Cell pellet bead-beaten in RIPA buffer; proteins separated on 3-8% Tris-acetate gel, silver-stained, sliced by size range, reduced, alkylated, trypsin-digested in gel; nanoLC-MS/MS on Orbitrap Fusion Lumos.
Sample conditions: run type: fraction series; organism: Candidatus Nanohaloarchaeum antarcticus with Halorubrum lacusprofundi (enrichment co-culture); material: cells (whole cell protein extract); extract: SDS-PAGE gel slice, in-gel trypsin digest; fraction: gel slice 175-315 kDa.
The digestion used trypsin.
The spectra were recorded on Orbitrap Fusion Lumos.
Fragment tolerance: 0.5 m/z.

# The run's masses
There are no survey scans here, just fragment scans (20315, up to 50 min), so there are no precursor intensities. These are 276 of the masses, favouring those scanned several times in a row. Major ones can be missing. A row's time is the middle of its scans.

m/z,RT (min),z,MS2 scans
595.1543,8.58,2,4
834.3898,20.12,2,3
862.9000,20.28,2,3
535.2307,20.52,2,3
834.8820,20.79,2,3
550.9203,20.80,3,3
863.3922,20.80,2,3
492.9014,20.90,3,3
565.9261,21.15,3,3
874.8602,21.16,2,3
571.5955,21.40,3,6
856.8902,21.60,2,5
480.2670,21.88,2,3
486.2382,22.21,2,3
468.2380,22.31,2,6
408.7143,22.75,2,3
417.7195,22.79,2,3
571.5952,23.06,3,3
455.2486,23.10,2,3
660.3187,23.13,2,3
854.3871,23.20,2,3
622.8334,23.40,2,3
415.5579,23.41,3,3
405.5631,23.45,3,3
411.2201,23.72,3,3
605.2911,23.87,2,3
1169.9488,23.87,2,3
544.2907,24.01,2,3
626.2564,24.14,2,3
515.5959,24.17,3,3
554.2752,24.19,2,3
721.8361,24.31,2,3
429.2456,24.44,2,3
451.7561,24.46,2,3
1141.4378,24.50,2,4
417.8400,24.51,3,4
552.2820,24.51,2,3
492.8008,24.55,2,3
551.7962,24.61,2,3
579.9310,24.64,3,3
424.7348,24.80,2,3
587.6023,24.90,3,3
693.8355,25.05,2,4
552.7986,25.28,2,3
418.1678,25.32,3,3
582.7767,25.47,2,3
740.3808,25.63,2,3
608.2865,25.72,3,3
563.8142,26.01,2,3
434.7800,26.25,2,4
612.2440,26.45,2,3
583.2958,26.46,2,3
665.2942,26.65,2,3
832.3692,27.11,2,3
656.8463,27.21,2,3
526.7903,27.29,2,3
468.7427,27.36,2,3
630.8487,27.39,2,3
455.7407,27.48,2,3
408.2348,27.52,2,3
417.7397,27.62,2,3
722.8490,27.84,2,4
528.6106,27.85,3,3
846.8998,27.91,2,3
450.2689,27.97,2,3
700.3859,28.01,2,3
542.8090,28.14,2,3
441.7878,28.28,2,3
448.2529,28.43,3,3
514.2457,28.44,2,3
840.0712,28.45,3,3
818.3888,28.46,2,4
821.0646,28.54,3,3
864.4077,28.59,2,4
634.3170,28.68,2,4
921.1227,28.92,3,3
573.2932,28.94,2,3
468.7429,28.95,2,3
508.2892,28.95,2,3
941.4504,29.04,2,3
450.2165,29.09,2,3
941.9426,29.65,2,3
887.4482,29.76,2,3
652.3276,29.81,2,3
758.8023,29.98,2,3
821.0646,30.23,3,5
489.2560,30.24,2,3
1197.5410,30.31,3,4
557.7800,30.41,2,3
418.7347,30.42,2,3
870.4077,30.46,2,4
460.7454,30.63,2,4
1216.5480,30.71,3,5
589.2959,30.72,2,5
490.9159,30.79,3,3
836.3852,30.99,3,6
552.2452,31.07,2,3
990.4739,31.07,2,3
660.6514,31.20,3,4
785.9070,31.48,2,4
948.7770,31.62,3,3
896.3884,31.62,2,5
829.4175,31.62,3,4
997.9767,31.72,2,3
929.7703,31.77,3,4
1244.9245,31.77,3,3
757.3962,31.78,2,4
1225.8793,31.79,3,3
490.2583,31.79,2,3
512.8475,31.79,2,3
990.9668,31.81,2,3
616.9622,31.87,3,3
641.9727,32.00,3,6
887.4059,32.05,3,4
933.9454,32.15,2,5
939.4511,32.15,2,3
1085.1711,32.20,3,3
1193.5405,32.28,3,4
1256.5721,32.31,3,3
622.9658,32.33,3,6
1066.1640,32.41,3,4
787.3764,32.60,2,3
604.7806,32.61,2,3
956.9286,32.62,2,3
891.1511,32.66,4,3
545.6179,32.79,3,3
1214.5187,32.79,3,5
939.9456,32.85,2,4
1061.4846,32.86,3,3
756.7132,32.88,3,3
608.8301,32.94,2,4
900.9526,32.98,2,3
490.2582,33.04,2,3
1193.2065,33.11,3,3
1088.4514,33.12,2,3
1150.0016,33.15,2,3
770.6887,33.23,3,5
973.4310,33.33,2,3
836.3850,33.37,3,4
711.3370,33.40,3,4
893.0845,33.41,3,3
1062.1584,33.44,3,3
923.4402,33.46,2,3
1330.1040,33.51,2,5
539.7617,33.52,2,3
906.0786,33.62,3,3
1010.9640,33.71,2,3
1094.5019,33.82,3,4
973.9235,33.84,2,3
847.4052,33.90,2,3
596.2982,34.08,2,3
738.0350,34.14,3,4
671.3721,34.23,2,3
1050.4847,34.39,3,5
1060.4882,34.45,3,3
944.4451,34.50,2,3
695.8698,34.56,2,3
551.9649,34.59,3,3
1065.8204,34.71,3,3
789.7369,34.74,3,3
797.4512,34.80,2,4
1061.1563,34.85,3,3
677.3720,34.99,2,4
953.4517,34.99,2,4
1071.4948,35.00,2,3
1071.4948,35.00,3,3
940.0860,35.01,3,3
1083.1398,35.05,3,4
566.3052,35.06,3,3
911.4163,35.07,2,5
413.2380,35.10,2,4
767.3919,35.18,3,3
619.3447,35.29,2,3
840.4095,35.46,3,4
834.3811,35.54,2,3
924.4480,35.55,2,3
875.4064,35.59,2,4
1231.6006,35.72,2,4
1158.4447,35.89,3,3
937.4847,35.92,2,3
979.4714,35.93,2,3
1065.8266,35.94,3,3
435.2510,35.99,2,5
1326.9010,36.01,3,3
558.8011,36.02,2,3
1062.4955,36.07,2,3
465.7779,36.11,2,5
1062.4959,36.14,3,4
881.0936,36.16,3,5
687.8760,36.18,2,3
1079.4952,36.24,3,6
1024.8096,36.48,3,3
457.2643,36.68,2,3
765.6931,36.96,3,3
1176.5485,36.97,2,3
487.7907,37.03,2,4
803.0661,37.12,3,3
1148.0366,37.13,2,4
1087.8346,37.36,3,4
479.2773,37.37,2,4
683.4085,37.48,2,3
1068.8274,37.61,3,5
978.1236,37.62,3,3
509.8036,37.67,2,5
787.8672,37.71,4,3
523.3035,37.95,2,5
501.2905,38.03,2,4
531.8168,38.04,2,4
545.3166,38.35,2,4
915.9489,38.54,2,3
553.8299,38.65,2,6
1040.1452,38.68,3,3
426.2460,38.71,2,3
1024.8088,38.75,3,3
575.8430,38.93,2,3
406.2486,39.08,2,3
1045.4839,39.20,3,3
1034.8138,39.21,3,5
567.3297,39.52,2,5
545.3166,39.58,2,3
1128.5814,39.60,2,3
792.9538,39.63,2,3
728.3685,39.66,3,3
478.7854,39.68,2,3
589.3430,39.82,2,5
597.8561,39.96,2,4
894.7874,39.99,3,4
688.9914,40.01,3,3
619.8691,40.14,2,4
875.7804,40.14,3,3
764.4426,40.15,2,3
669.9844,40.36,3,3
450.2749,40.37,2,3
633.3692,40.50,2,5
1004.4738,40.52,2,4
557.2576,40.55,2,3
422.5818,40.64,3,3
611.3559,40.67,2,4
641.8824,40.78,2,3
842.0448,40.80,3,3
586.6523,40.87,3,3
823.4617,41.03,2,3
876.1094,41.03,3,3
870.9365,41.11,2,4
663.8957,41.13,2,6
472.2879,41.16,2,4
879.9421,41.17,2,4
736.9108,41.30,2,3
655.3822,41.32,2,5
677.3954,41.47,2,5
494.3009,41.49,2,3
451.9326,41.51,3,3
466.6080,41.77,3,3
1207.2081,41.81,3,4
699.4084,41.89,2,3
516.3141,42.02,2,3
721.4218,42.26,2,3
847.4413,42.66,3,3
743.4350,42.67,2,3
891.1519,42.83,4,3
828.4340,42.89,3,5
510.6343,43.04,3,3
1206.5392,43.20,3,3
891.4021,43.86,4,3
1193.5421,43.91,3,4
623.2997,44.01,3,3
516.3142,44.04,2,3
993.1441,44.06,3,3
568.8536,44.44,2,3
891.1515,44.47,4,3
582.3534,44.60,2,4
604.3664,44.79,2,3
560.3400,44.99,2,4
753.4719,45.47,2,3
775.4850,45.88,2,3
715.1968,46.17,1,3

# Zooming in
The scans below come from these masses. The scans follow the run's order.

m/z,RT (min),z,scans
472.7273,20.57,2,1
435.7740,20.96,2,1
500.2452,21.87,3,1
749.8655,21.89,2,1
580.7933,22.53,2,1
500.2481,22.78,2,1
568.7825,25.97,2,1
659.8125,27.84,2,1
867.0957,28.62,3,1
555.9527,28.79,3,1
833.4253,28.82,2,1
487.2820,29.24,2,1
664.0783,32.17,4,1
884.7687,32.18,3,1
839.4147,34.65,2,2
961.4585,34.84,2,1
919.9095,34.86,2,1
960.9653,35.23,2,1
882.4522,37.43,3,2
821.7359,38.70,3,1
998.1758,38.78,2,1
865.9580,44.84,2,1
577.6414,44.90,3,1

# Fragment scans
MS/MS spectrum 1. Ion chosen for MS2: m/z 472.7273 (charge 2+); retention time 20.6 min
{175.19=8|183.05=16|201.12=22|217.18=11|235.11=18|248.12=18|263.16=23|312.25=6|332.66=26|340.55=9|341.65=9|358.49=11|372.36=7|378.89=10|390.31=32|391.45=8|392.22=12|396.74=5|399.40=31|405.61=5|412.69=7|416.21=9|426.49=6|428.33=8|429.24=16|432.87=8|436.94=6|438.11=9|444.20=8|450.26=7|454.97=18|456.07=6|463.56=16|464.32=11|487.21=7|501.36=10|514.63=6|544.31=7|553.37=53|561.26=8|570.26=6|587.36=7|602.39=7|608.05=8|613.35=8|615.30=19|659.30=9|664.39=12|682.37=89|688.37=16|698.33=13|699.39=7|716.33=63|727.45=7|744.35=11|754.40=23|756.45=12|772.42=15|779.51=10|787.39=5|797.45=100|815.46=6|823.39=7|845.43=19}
Putative peptide: FDEYSKR (0.95)
Peak labels:
* 175.19 = y1
* 235.11 = a2
* 263.16 = b2
* 372.36 = y3-H2O
* 390.31 = y3
* 391.45 = y3 iso1
* 392.22 = b3
* 399.40 = y6++
* 553.37 = y4
* 664.39 = y5-H2O
* 682.37 = y5
* 797.45 = y6

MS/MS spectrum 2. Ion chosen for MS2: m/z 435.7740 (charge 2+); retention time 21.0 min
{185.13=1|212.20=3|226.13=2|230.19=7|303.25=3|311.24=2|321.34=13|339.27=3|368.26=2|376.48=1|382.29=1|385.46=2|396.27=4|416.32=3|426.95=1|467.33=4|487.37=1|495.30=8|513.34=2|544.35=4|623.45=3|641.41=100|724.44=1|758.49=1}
Putative peptide: TKPGAIGVK (0.99)
Peak labels:
* 212.20 = b2-H2O
* 230.19 = b2
* 303.25 = y3
* 321.34 = y7++
* 416.32 = y4
* 544.35 = y6
* 623.45 = y7-H2O
* 641.41 = y7
* 724.44 = b8

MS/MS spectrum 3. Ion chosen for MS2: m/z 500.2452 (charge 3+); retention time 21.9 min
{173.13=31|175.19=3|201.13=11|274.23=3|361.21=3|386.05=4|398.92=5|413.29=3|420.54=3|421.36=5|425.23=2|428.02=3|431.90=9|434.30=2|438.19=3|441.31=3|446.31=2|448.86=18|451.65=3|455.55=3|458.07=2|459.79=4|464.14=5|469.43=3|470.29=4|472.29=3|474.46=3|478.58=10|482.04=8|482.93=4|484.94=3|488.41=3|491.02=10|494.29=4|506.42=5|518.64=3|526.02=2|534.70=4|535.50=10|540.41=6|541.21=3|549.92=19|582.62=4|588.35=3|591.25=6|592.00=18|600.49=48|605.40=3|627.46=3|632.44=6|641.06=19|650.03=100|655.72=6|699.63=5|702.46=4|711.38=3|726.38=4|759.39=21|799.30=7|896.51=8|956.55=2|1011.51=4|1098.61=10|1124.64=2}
Putative peptide: TVVTSDHGNNLGER (0.99)
Peak labels:
* 173.13 = a2
* 175.19 = y1
* 201.13 = b2
* 361.21 = y3
* 448.86 = y8++
* 470.29 = b5-H2O
* 474.46 = y4
* 488.41 = b5
* 506.42 = y9++
* 549.92 = y10++
* 588.35 = y5
* 600.49 = y11++
* 641.06 = y12-H2O++
* 650.03 = y12++
* 702.46 = y6
* 759.39 = y7
* 896.51 = y8
* 1011.51 = y9
* 1098.61 = y10

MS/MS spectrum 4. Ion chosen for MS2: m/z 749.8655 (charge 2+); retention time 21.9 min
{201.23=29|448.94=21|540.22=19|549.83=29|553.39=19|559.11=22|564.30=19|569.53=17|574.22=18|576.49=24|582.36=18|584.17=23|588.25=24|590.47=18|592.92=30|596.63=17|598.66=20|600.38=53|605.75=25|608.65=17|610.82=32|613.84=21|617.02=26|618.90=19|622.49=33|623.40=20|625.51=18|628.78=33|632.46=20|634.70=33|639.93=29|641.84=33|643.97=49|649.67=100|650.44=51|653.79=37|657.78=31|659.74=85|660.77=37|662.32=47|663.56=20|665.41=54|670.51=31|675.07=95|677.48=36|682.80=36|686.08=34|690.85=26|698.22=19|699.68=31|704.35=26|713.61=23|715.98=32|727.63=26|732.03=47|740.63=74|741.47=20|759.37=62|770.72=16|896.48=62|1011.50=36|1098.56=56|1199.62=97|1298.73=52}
The same neutral mass as scan 3, in a different charge state and at about the same time. Recurring here: that scan's y5, y7, y8, y8++, y9, y10, y10++ and y11++.
Putative peptide: TVVTSDHGNNLGER (0.99)
Peak labels:
* 201.23 = b2
* 448.94 = y8++
* 549.83 = y10++
* 588.25 = y5
* 600.38 = y11++
* 699.68 = y13++
* 740.63 = precursor-H2O++
* 759.37 = y7
* 896.48 = y8
* 1011.50 = y9
* 1098.56 = y10
* 1199.62 = y11
* 1298.73 = y12

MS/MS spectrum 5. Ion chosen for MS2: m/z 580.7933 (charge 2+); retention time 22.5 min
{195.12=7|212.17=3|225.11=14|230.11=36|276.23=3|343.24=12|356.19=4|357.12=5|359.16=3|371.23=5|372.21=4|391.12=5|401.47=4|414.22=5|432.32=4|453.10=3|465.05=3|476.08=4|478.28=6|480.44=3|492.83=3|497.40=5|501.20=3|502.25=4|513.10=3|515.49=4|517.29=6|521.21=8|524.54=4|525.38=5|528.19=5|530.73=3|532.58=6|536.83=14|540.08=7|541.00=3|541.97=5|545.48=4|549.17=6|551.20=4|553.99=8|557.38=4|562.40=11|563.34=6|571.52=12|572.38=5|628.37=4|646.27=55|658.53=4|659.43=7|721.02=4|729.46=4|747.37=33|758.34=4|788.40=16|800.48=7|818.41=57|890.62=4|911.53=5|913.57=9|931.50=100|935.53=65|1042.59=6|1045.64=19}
Putative peptide: TQLATPASDEK (0.99)
Peak labels:
* 212.17 = b2-H2O
* 230.11 = b2
* 276.23 = y2
* 343.24 = b3
* 391.12 = y3
* 414.22 = b4
* 478.28 = y4
* 521.21 = y10-H2O++
* 549.17 = y5
* 571.52 = precursor-H2O++
* 628.37 = y6-H2O
* 646.27 = y6
* 747.37 = y7
* 800.48 = y8-H2O
* 818.41 = y8
* 913.57 = y9-H2O
* 931.50 = y9
* 1042.59 = y10-NH3

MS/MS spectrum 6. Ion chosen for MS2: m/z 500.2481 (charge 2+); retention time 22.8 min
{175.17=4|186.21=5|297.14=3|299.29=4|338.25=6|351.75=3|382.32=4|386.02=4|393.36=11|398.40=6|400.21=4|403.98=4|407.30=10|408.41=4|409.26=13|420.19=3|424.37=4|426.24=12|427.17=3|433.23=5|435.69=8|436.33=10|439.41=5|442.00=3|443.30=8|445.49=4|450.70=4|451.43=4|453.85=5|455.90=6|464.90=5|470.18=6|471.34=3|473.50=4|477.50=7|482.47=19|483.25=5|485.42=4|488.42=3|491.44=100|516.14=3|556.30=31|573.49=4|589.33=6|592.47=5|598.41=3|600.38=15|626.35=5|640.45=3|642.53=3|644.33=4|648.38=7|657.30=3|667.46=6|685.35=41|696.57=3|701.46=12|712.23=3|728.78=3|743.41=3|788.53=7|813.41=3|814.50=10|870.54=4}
Putative peptide: EGKEFAYR (0.99)
Peak labels:
* 175.17 = y1
* 297.14 = b3-H2O
* 338.25 = y2
* 407.30 = y6++
* 409.26 = y3
* 426.24 = b4-H2O
* 491.44 = precursor-H2O++
* 556.30 = y4
* 644.33 = b6-H2O
* 685.35 = y5
* 813.41 = y6
* 870.54 = y7

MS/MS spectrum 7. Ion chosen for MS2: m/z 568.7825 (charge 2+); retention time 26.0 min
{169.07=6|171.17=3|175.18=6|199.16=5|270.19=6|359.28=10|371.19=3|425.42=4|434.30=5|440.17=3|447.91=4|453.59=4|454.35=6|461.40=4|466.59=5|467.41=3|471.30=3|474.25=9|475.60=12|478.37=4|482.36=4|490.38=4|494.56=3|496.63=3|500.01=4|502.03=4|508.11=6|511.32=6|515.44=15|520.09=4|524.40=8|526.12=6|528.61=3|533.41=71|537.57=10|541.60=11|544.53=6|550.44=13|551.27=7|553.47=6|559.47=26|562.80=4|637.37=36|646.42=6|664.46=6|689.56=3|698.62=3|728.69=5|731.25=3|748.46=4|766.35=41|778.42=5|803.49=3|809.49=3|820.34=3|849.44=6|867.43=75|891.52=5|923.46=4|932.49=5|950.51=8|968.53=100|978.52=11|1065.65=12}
Putative peptide: APTTEYDAIR (0.99)
Peak labels:
* 169.07 = b2
* 175.18 = y1
* 359.28 = y3
* 371.19 = b4
* 434.30 = y7++
* 474.25 = y4
* 482.36 = b5-H2O
* 524.40 = y9-H2O++
* 533.41 = y9++
* 637.37 = y5
* 748.46 = y6-H2O
* 766.35 = y6
* 778.42 = b7
* 867.43 = y7
* 950.51 = y8-H2O
* 968.53 = y8
* 1065.65 = y9

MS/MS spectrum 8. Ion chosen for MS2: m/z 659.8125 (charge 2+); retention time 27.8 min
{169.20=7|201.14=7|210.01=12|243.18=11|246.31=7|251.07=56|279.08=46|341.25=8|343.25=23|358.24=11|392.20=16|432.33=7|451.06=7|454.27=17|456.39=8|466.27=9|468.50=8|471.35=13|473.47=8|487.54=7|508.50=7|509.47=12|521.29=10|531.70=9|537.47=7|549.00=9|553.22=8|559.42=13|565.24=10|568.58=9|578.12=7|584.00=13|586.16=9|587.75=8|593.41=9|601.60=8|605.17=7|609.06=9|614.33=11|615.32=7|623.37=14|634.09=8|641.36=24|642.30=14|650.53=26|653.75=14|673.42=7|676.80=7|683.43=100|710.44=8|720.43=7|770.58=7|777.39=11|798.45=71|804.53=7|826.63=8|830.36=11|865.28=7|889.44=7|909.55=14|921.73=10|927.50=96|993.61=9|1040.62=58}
Putative peptide: DYLEDPDQPVK (0.99)
Peak labels:
* 246.31 = y2
* 251.07 = a2
* 279.08 = b2
* 343.25 = y3
* 392.20 = b3
* 454.27 = y4-NH3
* 471.35 = y4
* 521.29 = b4
* 683.43 = y6
* 798.45 = y7
* 830.36 = b7-H2O
* 927.50 = y8
* 1040.62 = y9

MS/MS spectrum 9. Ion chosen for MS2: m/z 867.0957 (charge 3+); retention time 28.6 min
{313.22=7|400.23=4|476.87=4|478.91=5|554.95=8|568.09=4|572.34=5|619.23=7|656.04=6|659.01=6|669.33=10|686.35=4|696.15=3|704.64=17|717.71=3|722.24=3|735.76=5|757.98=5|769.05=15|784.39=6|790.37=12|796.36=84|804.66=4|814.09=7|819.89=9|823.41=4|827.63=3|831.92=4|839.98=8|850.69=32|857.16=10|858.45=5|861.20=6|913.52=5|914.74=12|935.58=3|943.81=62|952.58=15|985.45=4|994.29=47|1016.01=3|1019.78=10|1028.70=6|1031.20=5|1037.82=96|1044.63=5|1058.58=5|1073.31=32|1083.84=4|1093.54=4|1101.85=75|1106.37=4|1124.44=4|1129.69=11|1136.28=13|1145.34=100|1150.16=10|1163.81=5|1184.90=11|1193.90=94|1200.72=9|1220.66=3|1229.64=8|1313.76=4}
Putative peptide: AAAPSGASTGEYEAVERPPGEAIAAAR (0.99)
Peak labels:
* 476.87 = y10++
* 554.95 = y11++
* 572.34 = y6
* 669.33 = y13++
* 704.64 = y14++
* 769.05 = y15++
* 796.36 = y24+++
* 819.89 = y25+++
* 850.69 = y16++
* 914.74 = y17++
* 943.81 = y18++
* 952.58 = y10
* 994.29 = y19++
* 1037.82 = y20++
* 1073.31 = y21++
* 1101.85 = y22++
* 1136.28 = y23-H2O++
* 1145.34 = y23++
* 1184.90 = y24-H2O++ or y24-NH3++
* 1193.90 = y24++

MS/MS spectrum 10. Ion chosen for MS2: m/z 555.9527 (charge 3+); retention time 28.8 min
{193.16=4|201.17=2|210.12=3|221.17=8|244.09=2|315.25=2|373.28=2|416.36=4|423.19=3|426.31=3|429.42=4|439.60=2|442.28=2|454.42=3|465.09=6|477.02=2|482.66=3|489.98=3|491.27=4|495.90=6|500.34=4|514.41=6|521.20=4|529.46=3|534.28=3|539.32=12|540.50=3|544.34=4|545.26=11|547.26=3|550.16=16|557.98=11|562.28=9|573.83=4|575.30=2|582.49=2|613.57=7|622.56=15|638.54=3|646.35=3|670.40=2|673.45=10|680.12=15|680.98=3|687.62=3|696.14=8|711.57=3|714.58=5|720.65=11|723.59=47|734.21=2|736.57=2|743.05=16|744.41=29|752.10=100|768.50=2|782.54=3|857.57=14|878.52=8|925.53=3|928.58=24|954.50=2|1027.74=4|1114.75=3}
Putative peptide: YGSDESVAIAKEIQR (0.99)
Peak labels:
* 193.16 = a2
* 221.17 = b2
* 416.36 = y3
* 423.19 = b4
* 429.42 = y7++
* 514.41 = y9++
* 534.28 = b5-H2O
* 545.26 = y4
* 550.16 = precursor-H2O+++
* 557.98 = y10++
* 622.56 = y11++
* 673.45 = y5
* 680.12 = y12++
* 723.59 = y13++
* 743.05 = y14-H2O++
* 744.41 = y6
* 752.10 = y14++
* 857.57 = y7
* 928.58 = y8
* 1027.74 = y9
* 1114.75 = y10

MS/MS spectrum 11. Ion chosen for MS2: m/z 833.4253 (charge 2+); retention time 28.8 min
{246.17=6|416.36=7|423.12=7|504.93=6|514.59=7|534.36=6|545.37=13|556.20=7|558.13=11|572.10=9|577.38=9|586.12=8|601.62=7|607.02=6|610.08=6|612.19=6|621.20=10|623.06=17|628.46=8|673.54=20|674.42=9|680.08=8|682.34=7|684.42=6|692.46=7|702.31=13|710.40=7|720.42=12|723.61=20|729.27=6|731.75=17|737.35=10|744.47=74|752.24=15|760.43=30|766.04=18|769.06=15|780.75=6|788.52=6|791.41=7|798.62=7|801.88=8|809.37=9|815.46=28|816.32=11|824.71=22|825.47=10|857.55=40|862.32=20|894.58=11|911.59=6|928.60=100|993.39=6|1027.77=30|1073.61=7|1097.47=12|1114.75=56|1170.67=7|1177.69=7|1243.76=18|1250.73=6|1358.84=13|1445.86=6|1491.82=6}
Same neutral mass as scan 10, at another charge and at about the same time. The peaks in common include scan 10's y8, y9, y9++, y10, y10++, y12++, y13++ and y14++.
Putative peptide: YGSDESVAIAKEIQR (0.99)
Peak labels:
* 416.36 = y3
* 423.12 = b4
* 514.59 = y9++
* 534.36 = b5-H2O
* 545.37 = y4
* 558.13 = y10++
* 621.20 = b6-H2O
* 673.54 = y5
* 674.42 = y5 iso1
* 680.08 = y12++
* 710.40 = a7
* 720.42 = b7-H2O
* 723.61 = y13++
* 744.47 = y6
* 752.24 = y14++
* 791.41 = b8-H2O
* 809.37 = b8
* 824.71 = precursor-H2O++
* 857.55 = y7
* 911.59 = y8-NH3
* 928.60 = y8
* 993.39 = b10
* 1027.77 = y9
* 1114.75 = y10
* 1243.76 = y11
* 1250.73 = b12
* 1358.84 = y12
* 1445.86 = y13
* 1491.82 = b14

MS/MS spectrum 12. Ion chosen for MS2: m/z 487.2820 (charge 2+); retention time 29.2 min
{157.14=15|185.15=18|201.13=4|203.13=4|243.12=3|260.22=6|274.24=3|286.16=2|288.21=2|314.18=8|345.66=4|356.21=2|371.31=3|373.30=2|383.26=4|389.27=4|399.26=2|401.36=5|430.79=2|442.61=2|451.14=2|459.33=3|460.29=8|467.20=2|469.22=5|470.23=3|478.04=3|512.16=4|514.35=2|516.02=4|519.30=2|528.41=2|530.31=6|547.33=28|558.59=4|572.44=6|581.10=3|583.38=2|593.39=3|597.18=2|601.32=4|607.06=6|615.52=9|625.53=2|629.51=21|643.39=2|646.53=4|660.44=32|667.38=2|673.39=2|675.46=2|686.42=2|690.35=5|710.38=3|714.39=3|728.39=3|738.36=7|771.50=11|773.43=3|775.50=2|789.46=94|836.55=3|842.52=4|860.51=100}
Putative peptide: IAELSAELK (0.99)
Peak labels:
* 157.14 = a2
* 185.15 = b2
* 260.22 = y2
* 286.16 = a3
* 314.18 = b3
* 371.31 = y3-H2O
* 389.27 = y3
* 399.26 = a4
* 430.79 = y8++
* 460.29 = y4
* 514.35 = b5
* 530.31 = y5-NH3
* 547.33 = y5
* 643.39 = y6-NH3
* 660.44 = y6
* 714.39 = b7
* 771.50 = y7-H2O
* 789.46 = y7
* 842.52 = y8-H2O
* 860.51 = y8

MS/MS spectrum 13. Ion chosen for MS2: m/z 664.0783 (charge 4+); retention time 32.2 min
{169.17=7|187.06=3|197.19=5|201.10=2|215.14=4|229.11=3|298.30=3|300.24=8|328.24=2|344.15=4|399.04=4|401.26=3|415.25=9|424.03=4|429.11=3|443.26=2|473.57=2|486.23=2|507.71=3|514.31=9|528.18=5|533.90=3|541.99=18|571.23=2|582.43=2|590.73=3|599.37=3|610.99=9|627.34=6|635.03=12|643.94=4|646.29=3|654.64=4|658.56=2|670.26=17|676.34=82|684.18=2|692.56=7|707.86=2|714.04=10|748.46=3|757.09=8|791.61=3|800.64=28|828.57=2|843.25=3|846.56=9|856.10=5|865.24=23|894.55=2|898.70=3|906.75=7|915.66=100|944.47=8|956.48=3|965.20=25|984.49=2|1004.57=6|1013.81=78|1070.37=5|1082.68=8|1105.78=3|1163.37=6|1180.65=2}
Putative peptide: VDIDALPVTESEDADHVPAAERFR as its M+1 isotope (0.99)
Peak labels:
* 197.19 = b2-H2O
* 215.14 = b2
* 300.24 = a3
* 328.24 = b3
* 415.25 = a4
* 443.26 = b4
* 514.31 = b5
* 541.99 = y9++
* 610.99 = y16+++
* 627.34 = b6
* 635.03 = y11++
* 670.26 = y18-H2O+++
* 676.34 = y18+++
* 692.56 = y12++
* 714.04 = y19+++
* 757.09 = y13++
* 800.64 = y14++
* 828.57 = y7-H2O
* 846.56 = y7
* 865.24 = y15++
* 915.66 = y16++
* 965.20 = y17++
* 1013.81 = y18++
* 1070.37 = y19++
* 1082.68 = y9
* 1105.78 = y20++
* 1163.37 = y21++

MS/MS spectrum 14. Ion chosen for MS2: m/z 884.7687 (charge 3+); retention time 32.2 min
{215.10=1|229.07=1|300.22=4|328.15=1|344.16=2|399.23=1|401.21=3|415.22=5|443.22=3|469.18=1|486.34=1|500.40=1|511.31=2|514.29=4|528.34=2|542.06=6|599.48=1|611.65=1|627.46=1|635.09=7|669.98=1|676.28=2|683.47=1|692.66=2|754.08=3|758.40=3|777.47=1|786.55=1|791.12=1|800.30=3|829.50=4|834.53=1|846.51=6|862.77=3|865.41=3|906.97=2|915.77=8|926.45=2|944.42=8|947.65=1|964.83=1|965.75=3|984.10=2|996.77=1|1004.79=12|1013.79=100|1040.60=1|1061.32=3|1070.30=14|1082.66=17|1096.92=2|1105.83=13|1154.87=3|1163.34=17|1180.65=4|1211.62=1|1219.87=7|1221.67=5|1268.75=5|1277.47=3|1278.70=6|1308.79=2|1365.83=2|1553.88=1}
Putative peptide: VDIDALPVTESEDADHVPAAERFR (0.99)
Peak labels:
* 300.22 = a3
* 443.22 = b4
* 514.29 = b5
* 542.06 = y9++
* 635.09 = y11++
* 676.28 = y18+++
* 800.30 = y14++
* 829.50 = y7-NH3
* 846.51 = y7
* 915.77 = y16++
* 1004.79 = y18-H2O++
* 1013.79 = y18++
* 1070.30 = y19++
* 1082.66 = y9
* 1105.83 = y20++
* 1163.34 = y21++
* 1180.65 = y10-NH3
* 1219.87 = y22++
* 1268.75 = y11
* 1277.47 = y23++

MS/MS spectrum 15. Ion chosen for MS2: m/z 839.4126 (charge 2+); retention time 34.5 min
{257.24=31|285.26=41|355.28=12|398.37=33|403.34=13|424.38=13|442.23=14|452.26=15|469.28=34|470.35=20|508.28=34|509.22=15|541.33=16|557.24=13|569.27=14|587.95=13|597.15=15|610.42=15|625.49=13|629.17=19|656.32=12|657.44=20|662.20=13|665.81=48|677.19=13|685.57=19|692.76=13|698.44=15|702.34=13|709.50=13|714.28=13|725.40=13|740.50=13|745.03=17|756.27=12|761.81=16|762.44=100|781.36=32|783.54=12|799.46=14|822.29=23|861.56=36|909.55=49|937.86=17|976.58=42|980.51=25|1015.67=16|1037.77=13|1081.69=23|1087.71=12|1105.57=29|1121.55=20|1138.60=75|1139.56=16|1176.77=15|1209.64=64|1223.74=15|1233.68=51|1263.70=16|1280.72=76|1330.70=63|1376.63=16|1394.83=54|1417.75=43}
Putative peptide: NGLLAAGTAGAGTDGEFR (0.99)
Peak labels:
* 257.24 = a3
* 285.26 = b3
* 398.37 = b4
* 452.26 = b5-NH3
* 469.28 = b5
* 508.28 = y4
* 509.22 = y4 iso1
* 541.33 = y11++
* 698.44 = b8
* 781.36 = y7
* 909.55 = y9
* 980.51 = y10
* 1081.69 = y11
* 1121.55 = y12-NH3
* 1138.60 = y12
* 1139.56 = y12 iso1
* 1209.64 = y13
* 1280.72 = y14

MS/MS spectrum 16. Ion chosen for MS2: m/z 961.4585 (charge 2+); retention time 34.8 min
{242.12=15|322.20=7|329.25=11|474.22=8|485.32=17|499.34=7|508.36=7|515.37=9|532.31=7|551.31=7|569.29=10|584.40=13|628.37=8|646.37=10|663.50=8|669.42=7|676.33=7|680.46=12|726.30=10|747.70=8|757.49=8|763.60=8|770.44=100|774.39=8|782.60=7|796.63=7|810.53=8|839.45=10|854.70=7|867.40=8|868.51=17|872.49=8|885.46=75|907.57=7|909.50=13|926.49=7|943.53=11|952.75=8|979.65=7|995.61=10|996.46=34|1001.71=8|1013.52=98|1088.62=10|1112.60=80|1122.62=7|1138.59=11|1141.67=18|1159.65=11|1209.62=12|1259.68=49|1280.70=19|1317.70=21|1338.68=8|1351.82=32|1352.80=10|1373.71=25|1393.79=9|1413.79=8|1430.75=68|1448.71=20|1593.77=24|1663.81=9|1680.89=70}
Putative peptide: LQSYGNFVQN(deam)GEVYFR (0.99)
Peak labels:
* 242.12 = b2
* 322.20 = y2
* 329.25 = b3
* 474.22 = b4-H2O
* 485.32 = y3
* 532.31 = b5-NH3
* 584.40 = y4
* 646.37 = b6-NH3
* 663.50 = b6
* 770.44 = y6
* 810.53 = b7
* 867.40 = y7-H2O
* 868.51 = y7-NH3
* 885.46 = y7
* 909.50 = b8
* 952.75 = precursor-H2O++
* 995.61 = y8-H2O
* 996.46 = y8-NH3
* 1013.52 = y8
* 1112.60 = y9
* 1209.62 = b11
* 1259.68 = y10
* 1338.68 = b12
* 1373.71 = y11
* 1413.79 = y12-NH3
* 1430.75 = y12
* 1593.77 = y13
* 1663.81 = y14-NH3
* 1680.89 = y14

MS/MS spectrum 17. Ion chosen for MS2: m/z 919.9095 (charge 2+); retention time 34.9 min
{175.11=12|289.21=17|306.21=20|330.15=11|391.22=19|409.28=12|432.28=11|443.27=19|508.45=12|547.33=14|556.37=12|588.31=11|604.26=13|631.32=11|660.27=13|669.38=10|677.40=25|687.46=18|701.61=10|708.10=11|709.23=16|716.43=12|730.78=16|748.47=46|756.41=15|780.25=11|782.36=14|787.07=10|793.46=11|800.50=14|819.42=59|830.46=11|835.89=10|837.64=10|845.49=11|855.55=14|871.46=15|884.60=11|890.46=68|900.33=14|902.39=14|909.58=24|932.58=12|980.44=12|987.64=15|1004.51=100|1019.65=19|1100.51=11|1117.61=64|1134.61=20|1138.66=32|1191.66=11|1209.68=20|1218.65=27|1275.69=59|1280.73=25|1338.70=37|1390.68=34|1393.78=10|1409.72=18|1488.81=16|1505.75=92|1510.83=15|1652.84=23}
Putative peptide: WFDDGTLNAAANC(cam)IDR (0.99)
Peak labels:
* 175.11 = y1
* 306.21 = a2
* 660.27 = y5-NH3
* 677.40 = y5
* 748.47 = y6
* 819.42 = y7
* 890.46 = y8
* 1004.51 = y9
* 1117.61 = y10
* 1134.61 = a11
* 1218.65 = y11
* 1275.69 = y12
* 1390.68 = y13
* 1505.75 = y14
* 1652.84 = y15

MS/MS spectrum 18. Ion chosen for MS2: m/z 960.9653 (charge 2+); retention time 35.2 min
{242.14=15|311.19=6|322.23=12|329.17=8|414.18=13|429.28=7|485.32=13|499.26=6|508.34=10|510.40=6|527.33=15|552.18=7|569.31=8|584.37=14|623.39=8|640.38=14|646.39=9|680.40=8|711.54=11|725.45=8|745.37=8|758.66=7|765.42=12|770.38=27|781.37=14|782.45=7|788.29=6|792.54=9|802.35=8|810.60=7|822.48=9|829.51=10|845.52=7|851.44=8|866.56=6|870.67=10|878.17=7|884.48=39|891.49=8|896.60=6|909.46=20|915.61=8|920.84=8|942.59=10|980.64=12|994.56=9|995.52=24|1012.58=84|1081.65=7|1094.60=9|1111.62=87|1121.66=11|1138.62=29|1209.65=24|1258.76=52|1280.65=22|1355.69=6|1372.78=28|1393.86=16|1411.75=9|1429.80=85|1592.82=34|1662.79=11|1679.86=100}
Relative to scan 16, this peptide measures about 0.99 Da lighter. Shared peaks include that scan's b2, b3, b7, b8, y2, y3, y4 and y6.
Putative peptide: LQSYGNFVQNGEVYFR (0.99)
Peak labels:
* 242.14 = b2
* 311.19 = b3-H2O
* 322.23 = y2
* 329.17 = b3
* 485.32 = y3
* 584.37 = y4
* 646.39 = b6-NH3
* 770.38 = y6
* 792.54 = b7-H2O
* 810.60 = b7
* 866.56 = y7-H2O
* 884.48 = y7
* 891.49 = b8-H2O
* 909.46 = b8
* 994.56 = y8-H2O
* 995.52 = y8-NH3
* 1012.58 = y8
* 1094.60 = y9-NH3
* 1111.62 = y9
* 1258.76 = y10
* 1355.69 = y11-NH3
* 1372.78 = y11
* 1411.75 = y12-H2O
* 1429.80 = y12
* 1592.82 = y13
* 1662.79 = y14-NH3
* 1679.86 = y14

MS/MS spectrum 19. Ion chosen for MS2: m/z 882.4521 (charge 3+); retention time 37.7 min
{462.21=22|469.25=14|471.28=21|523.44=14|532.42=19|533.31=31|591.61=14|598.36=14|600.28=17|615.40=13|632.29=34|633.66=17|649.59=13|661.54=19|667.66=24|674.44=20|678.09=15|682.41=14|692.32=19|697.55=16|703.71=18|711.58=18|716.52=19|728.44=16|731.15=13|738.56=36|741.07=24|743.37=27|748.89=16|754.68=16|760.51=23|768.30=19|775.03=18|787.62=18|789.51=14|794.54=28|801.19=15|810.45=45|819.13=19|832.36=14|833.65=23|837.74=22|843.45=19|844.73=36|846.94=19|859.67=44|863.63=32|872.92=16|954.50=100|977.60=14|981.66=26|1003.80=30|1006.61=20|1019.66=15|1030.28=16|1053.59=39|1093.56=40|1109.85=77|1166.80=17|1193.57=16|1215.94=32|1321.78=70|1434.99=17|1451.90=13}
Putative peptide: VAALLDQVGNPEEDVSFVQVAGSNGK as its M+2 isotope (0.90)
Peak labels:
* 462.21 = y5
* 533.31 = y6
* 615.40 = y7-NH3
* 632.29 = y7
* 711.58 = b7
* 743.37 = y8-NH3
* 760.51 = y8
* 810.45 = b8
* 832.36 = y16++
* 859.67 = y9
* 981.66 = b10
* 1006.61 = y10
* 1093.56 = y11
* 1451.90 = b14

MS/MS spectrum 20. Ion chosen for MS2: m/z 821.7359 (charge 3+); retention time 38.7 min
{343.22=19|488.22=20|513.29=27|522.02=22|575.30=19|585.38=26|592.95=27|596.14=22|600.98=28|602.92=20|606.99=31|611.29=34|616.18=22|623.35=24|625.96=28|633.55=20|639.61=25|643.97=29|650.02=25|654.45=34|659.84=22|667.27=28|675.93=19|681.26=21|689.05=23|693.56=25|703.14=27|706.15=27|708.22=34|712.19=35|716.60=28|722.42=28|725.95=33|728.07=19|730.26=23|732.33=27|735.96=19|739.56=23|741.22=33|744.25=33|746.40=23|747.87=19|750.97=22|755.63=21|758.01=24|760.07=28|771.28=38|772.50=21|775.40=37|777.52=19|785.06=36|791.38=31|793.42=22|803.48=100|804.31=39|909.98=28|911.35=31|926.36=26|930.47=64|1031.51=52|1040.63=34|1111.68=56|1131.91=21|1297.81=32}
Putative peptide: no peptide assigned

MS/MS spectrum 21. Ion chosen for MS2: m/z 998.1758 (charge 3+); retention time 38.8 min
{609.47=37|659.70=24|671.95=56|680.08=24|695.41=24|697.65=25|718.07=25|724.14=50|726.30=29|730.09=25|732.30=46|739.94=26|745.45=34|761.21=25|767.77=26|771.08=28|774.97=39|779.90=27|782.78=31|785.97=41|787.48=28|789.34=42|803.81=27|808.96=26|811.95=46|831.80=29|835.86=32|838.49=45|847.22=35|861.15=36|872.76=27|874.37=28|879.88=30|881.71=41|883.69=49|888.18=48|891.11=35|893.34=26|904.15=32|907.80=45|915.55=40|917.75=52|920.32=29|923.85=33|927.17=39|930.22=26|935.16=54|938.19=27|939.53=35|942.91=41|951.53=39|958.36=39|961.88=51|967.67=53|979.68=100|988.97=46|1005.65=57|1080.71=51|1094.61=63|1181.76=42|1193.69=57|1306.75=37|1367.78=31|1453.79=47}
Putative peptide: RLPEIDNEITGETTAAFEPAIDYVVTK (0.90)
Peak labels:
* 609.47 = y5 or b5
* 838.49 = b7
* 930.22 = b17++
* 967.67 = b8
* 1005.65 = y9
* 1080.71 = b9
* 1181.76 = b10
* 1367.78 = b12

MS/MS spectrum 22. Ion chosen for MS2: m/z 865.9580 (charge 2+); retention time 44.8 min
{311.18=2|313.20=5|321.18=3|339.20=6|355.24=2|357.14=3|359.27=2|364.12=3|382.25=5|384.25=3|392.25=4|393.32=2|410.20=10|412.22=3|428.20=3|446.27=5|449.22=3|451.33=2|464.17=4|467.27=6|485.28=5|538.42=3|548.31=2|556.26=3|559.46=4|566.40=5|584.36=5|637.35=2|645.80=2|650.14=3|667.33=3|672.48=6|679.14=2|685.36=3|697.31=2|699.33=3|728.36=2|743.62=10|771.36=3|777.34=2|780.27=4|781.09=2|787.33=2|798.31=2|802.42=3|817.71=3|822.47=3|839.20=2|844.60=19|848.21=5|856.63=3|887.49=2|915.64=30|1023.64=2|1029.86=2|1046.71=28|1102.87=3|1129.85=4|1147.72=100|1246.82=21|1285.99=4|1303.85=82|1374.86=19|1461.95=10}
Putative peptide: DGPSAGVTMATALLSLAR (0.99)
Peak labels:
* 339.20 = b4-H2O
* 357.14 = b4
* 359.27 = y3
* 410.20 = b5-H2O
* 428.20 = b5
* 446.27 = y4
* 467.27 = b6-H2O
* 485.28 = b6
* 556.26 = a7
* 559.46 = y5
* 566.40 = b7-H2O
* 584.36 = b7
* 667.33 = b8-H2O
* 672.48 = y6
* 685.36 = b8
* 743.62 = y7
* 844.60 = y8
* 887.49 = b10
* 915.64 = y9
* 1046.71 = y10
* 1147.72 = y11
* 1246.82 = y12
* 1303.85 = y13
* 1374.86 = y14
* 1461.95 = y15

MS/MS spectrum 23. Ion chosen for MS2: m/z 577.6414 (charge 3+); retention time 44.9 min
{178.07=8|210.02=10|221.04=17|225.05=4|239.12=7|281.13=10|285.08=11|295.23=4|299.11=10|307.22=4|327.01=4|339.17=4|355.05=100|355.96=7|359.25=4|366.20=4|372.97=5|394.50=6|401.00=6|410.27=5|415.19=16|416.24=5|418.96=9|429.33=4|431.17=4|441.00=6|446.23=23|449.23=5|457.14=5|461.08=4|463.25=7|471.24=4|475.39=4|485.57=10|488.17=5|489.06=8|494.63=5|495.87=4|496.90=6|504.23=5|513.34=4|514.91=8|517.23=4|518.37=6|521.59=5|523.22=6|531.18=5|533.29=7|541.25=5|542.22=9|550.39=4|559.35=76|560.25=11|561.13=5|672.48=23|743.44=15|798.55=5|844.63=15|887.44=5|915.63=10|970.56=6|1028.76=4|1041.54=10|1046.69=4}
The same neutral mass as scan 22, at another charge and at about the same time. Shared peaks include that scan's b10, y3, y4, y5, y6, y8, y9 and y10.
Putative peptide: DGPSAGVTMATALLSLAR (0.99)
Peak labels:
* 339.17 = b4-H2O
* 359.25 = y3
* 410.27 = b5-H2O
* 429.33 = y4-NH3
* 446.23 = y4
* 542.22 = y5-NH3
* 559.35 = y5
* 560.25 = y5 iso1
* 672.48 = y6
* 743.44 = y7 or b16++
* 844.63 = y8
* 887.44 = b10
* 915.63 = y9
* 1041.54 = b12-H2O
* 1046.69 = y10

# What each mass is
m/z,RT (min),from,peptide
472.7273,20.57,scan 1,FDEYSKR
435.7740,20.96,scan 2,TKPGAIGVK
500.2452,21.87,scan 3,TVVTSDHGNNLGER
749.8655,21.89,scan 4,TVVTSDHGNNLGER
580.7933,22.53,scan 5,TQLATPASDEK
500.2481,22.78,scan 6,EGKEFAYR
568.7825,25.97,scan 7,APTTEYDAIR
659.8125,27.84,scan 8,DYLEDPDQPVK
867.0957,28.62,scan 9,AAAPSGASTGEYEAVERPPGEAIAAAR
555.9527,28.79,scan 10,YGSDESVAIAKEIQR
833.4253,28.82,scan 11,YGSDESVAIAKEIQR
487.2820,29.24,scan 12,IAELSAELK
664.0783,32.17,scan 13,VDIDALPVTESEDADHVPAAERFR as its M+1 isotope
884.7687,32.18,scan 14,VDIDALPVTESEDADHVPAAERFR
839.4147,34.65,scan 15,NGLLAAGTAGAGTDGEFR
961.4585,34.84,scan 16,LQSYGNFVQN(deam)GEVYFR
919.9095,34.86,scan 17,WFDDGTLNAAANC(cam)IDR
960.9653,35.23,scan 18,LQSYGNFVQNGEVYFR
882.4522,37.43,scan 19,VAALLDQVGNPEEDVSFVQVAGSNGK as its M+2 isotope
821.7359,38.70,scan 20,unlabelled
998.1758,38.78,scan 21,RLPEIDNEITGETTAAFEPAIDYVVTK
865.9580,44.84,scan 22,DGPSAGVTMATALLSLAR
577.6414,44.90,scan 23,DGPSAGVTMATALLSLAR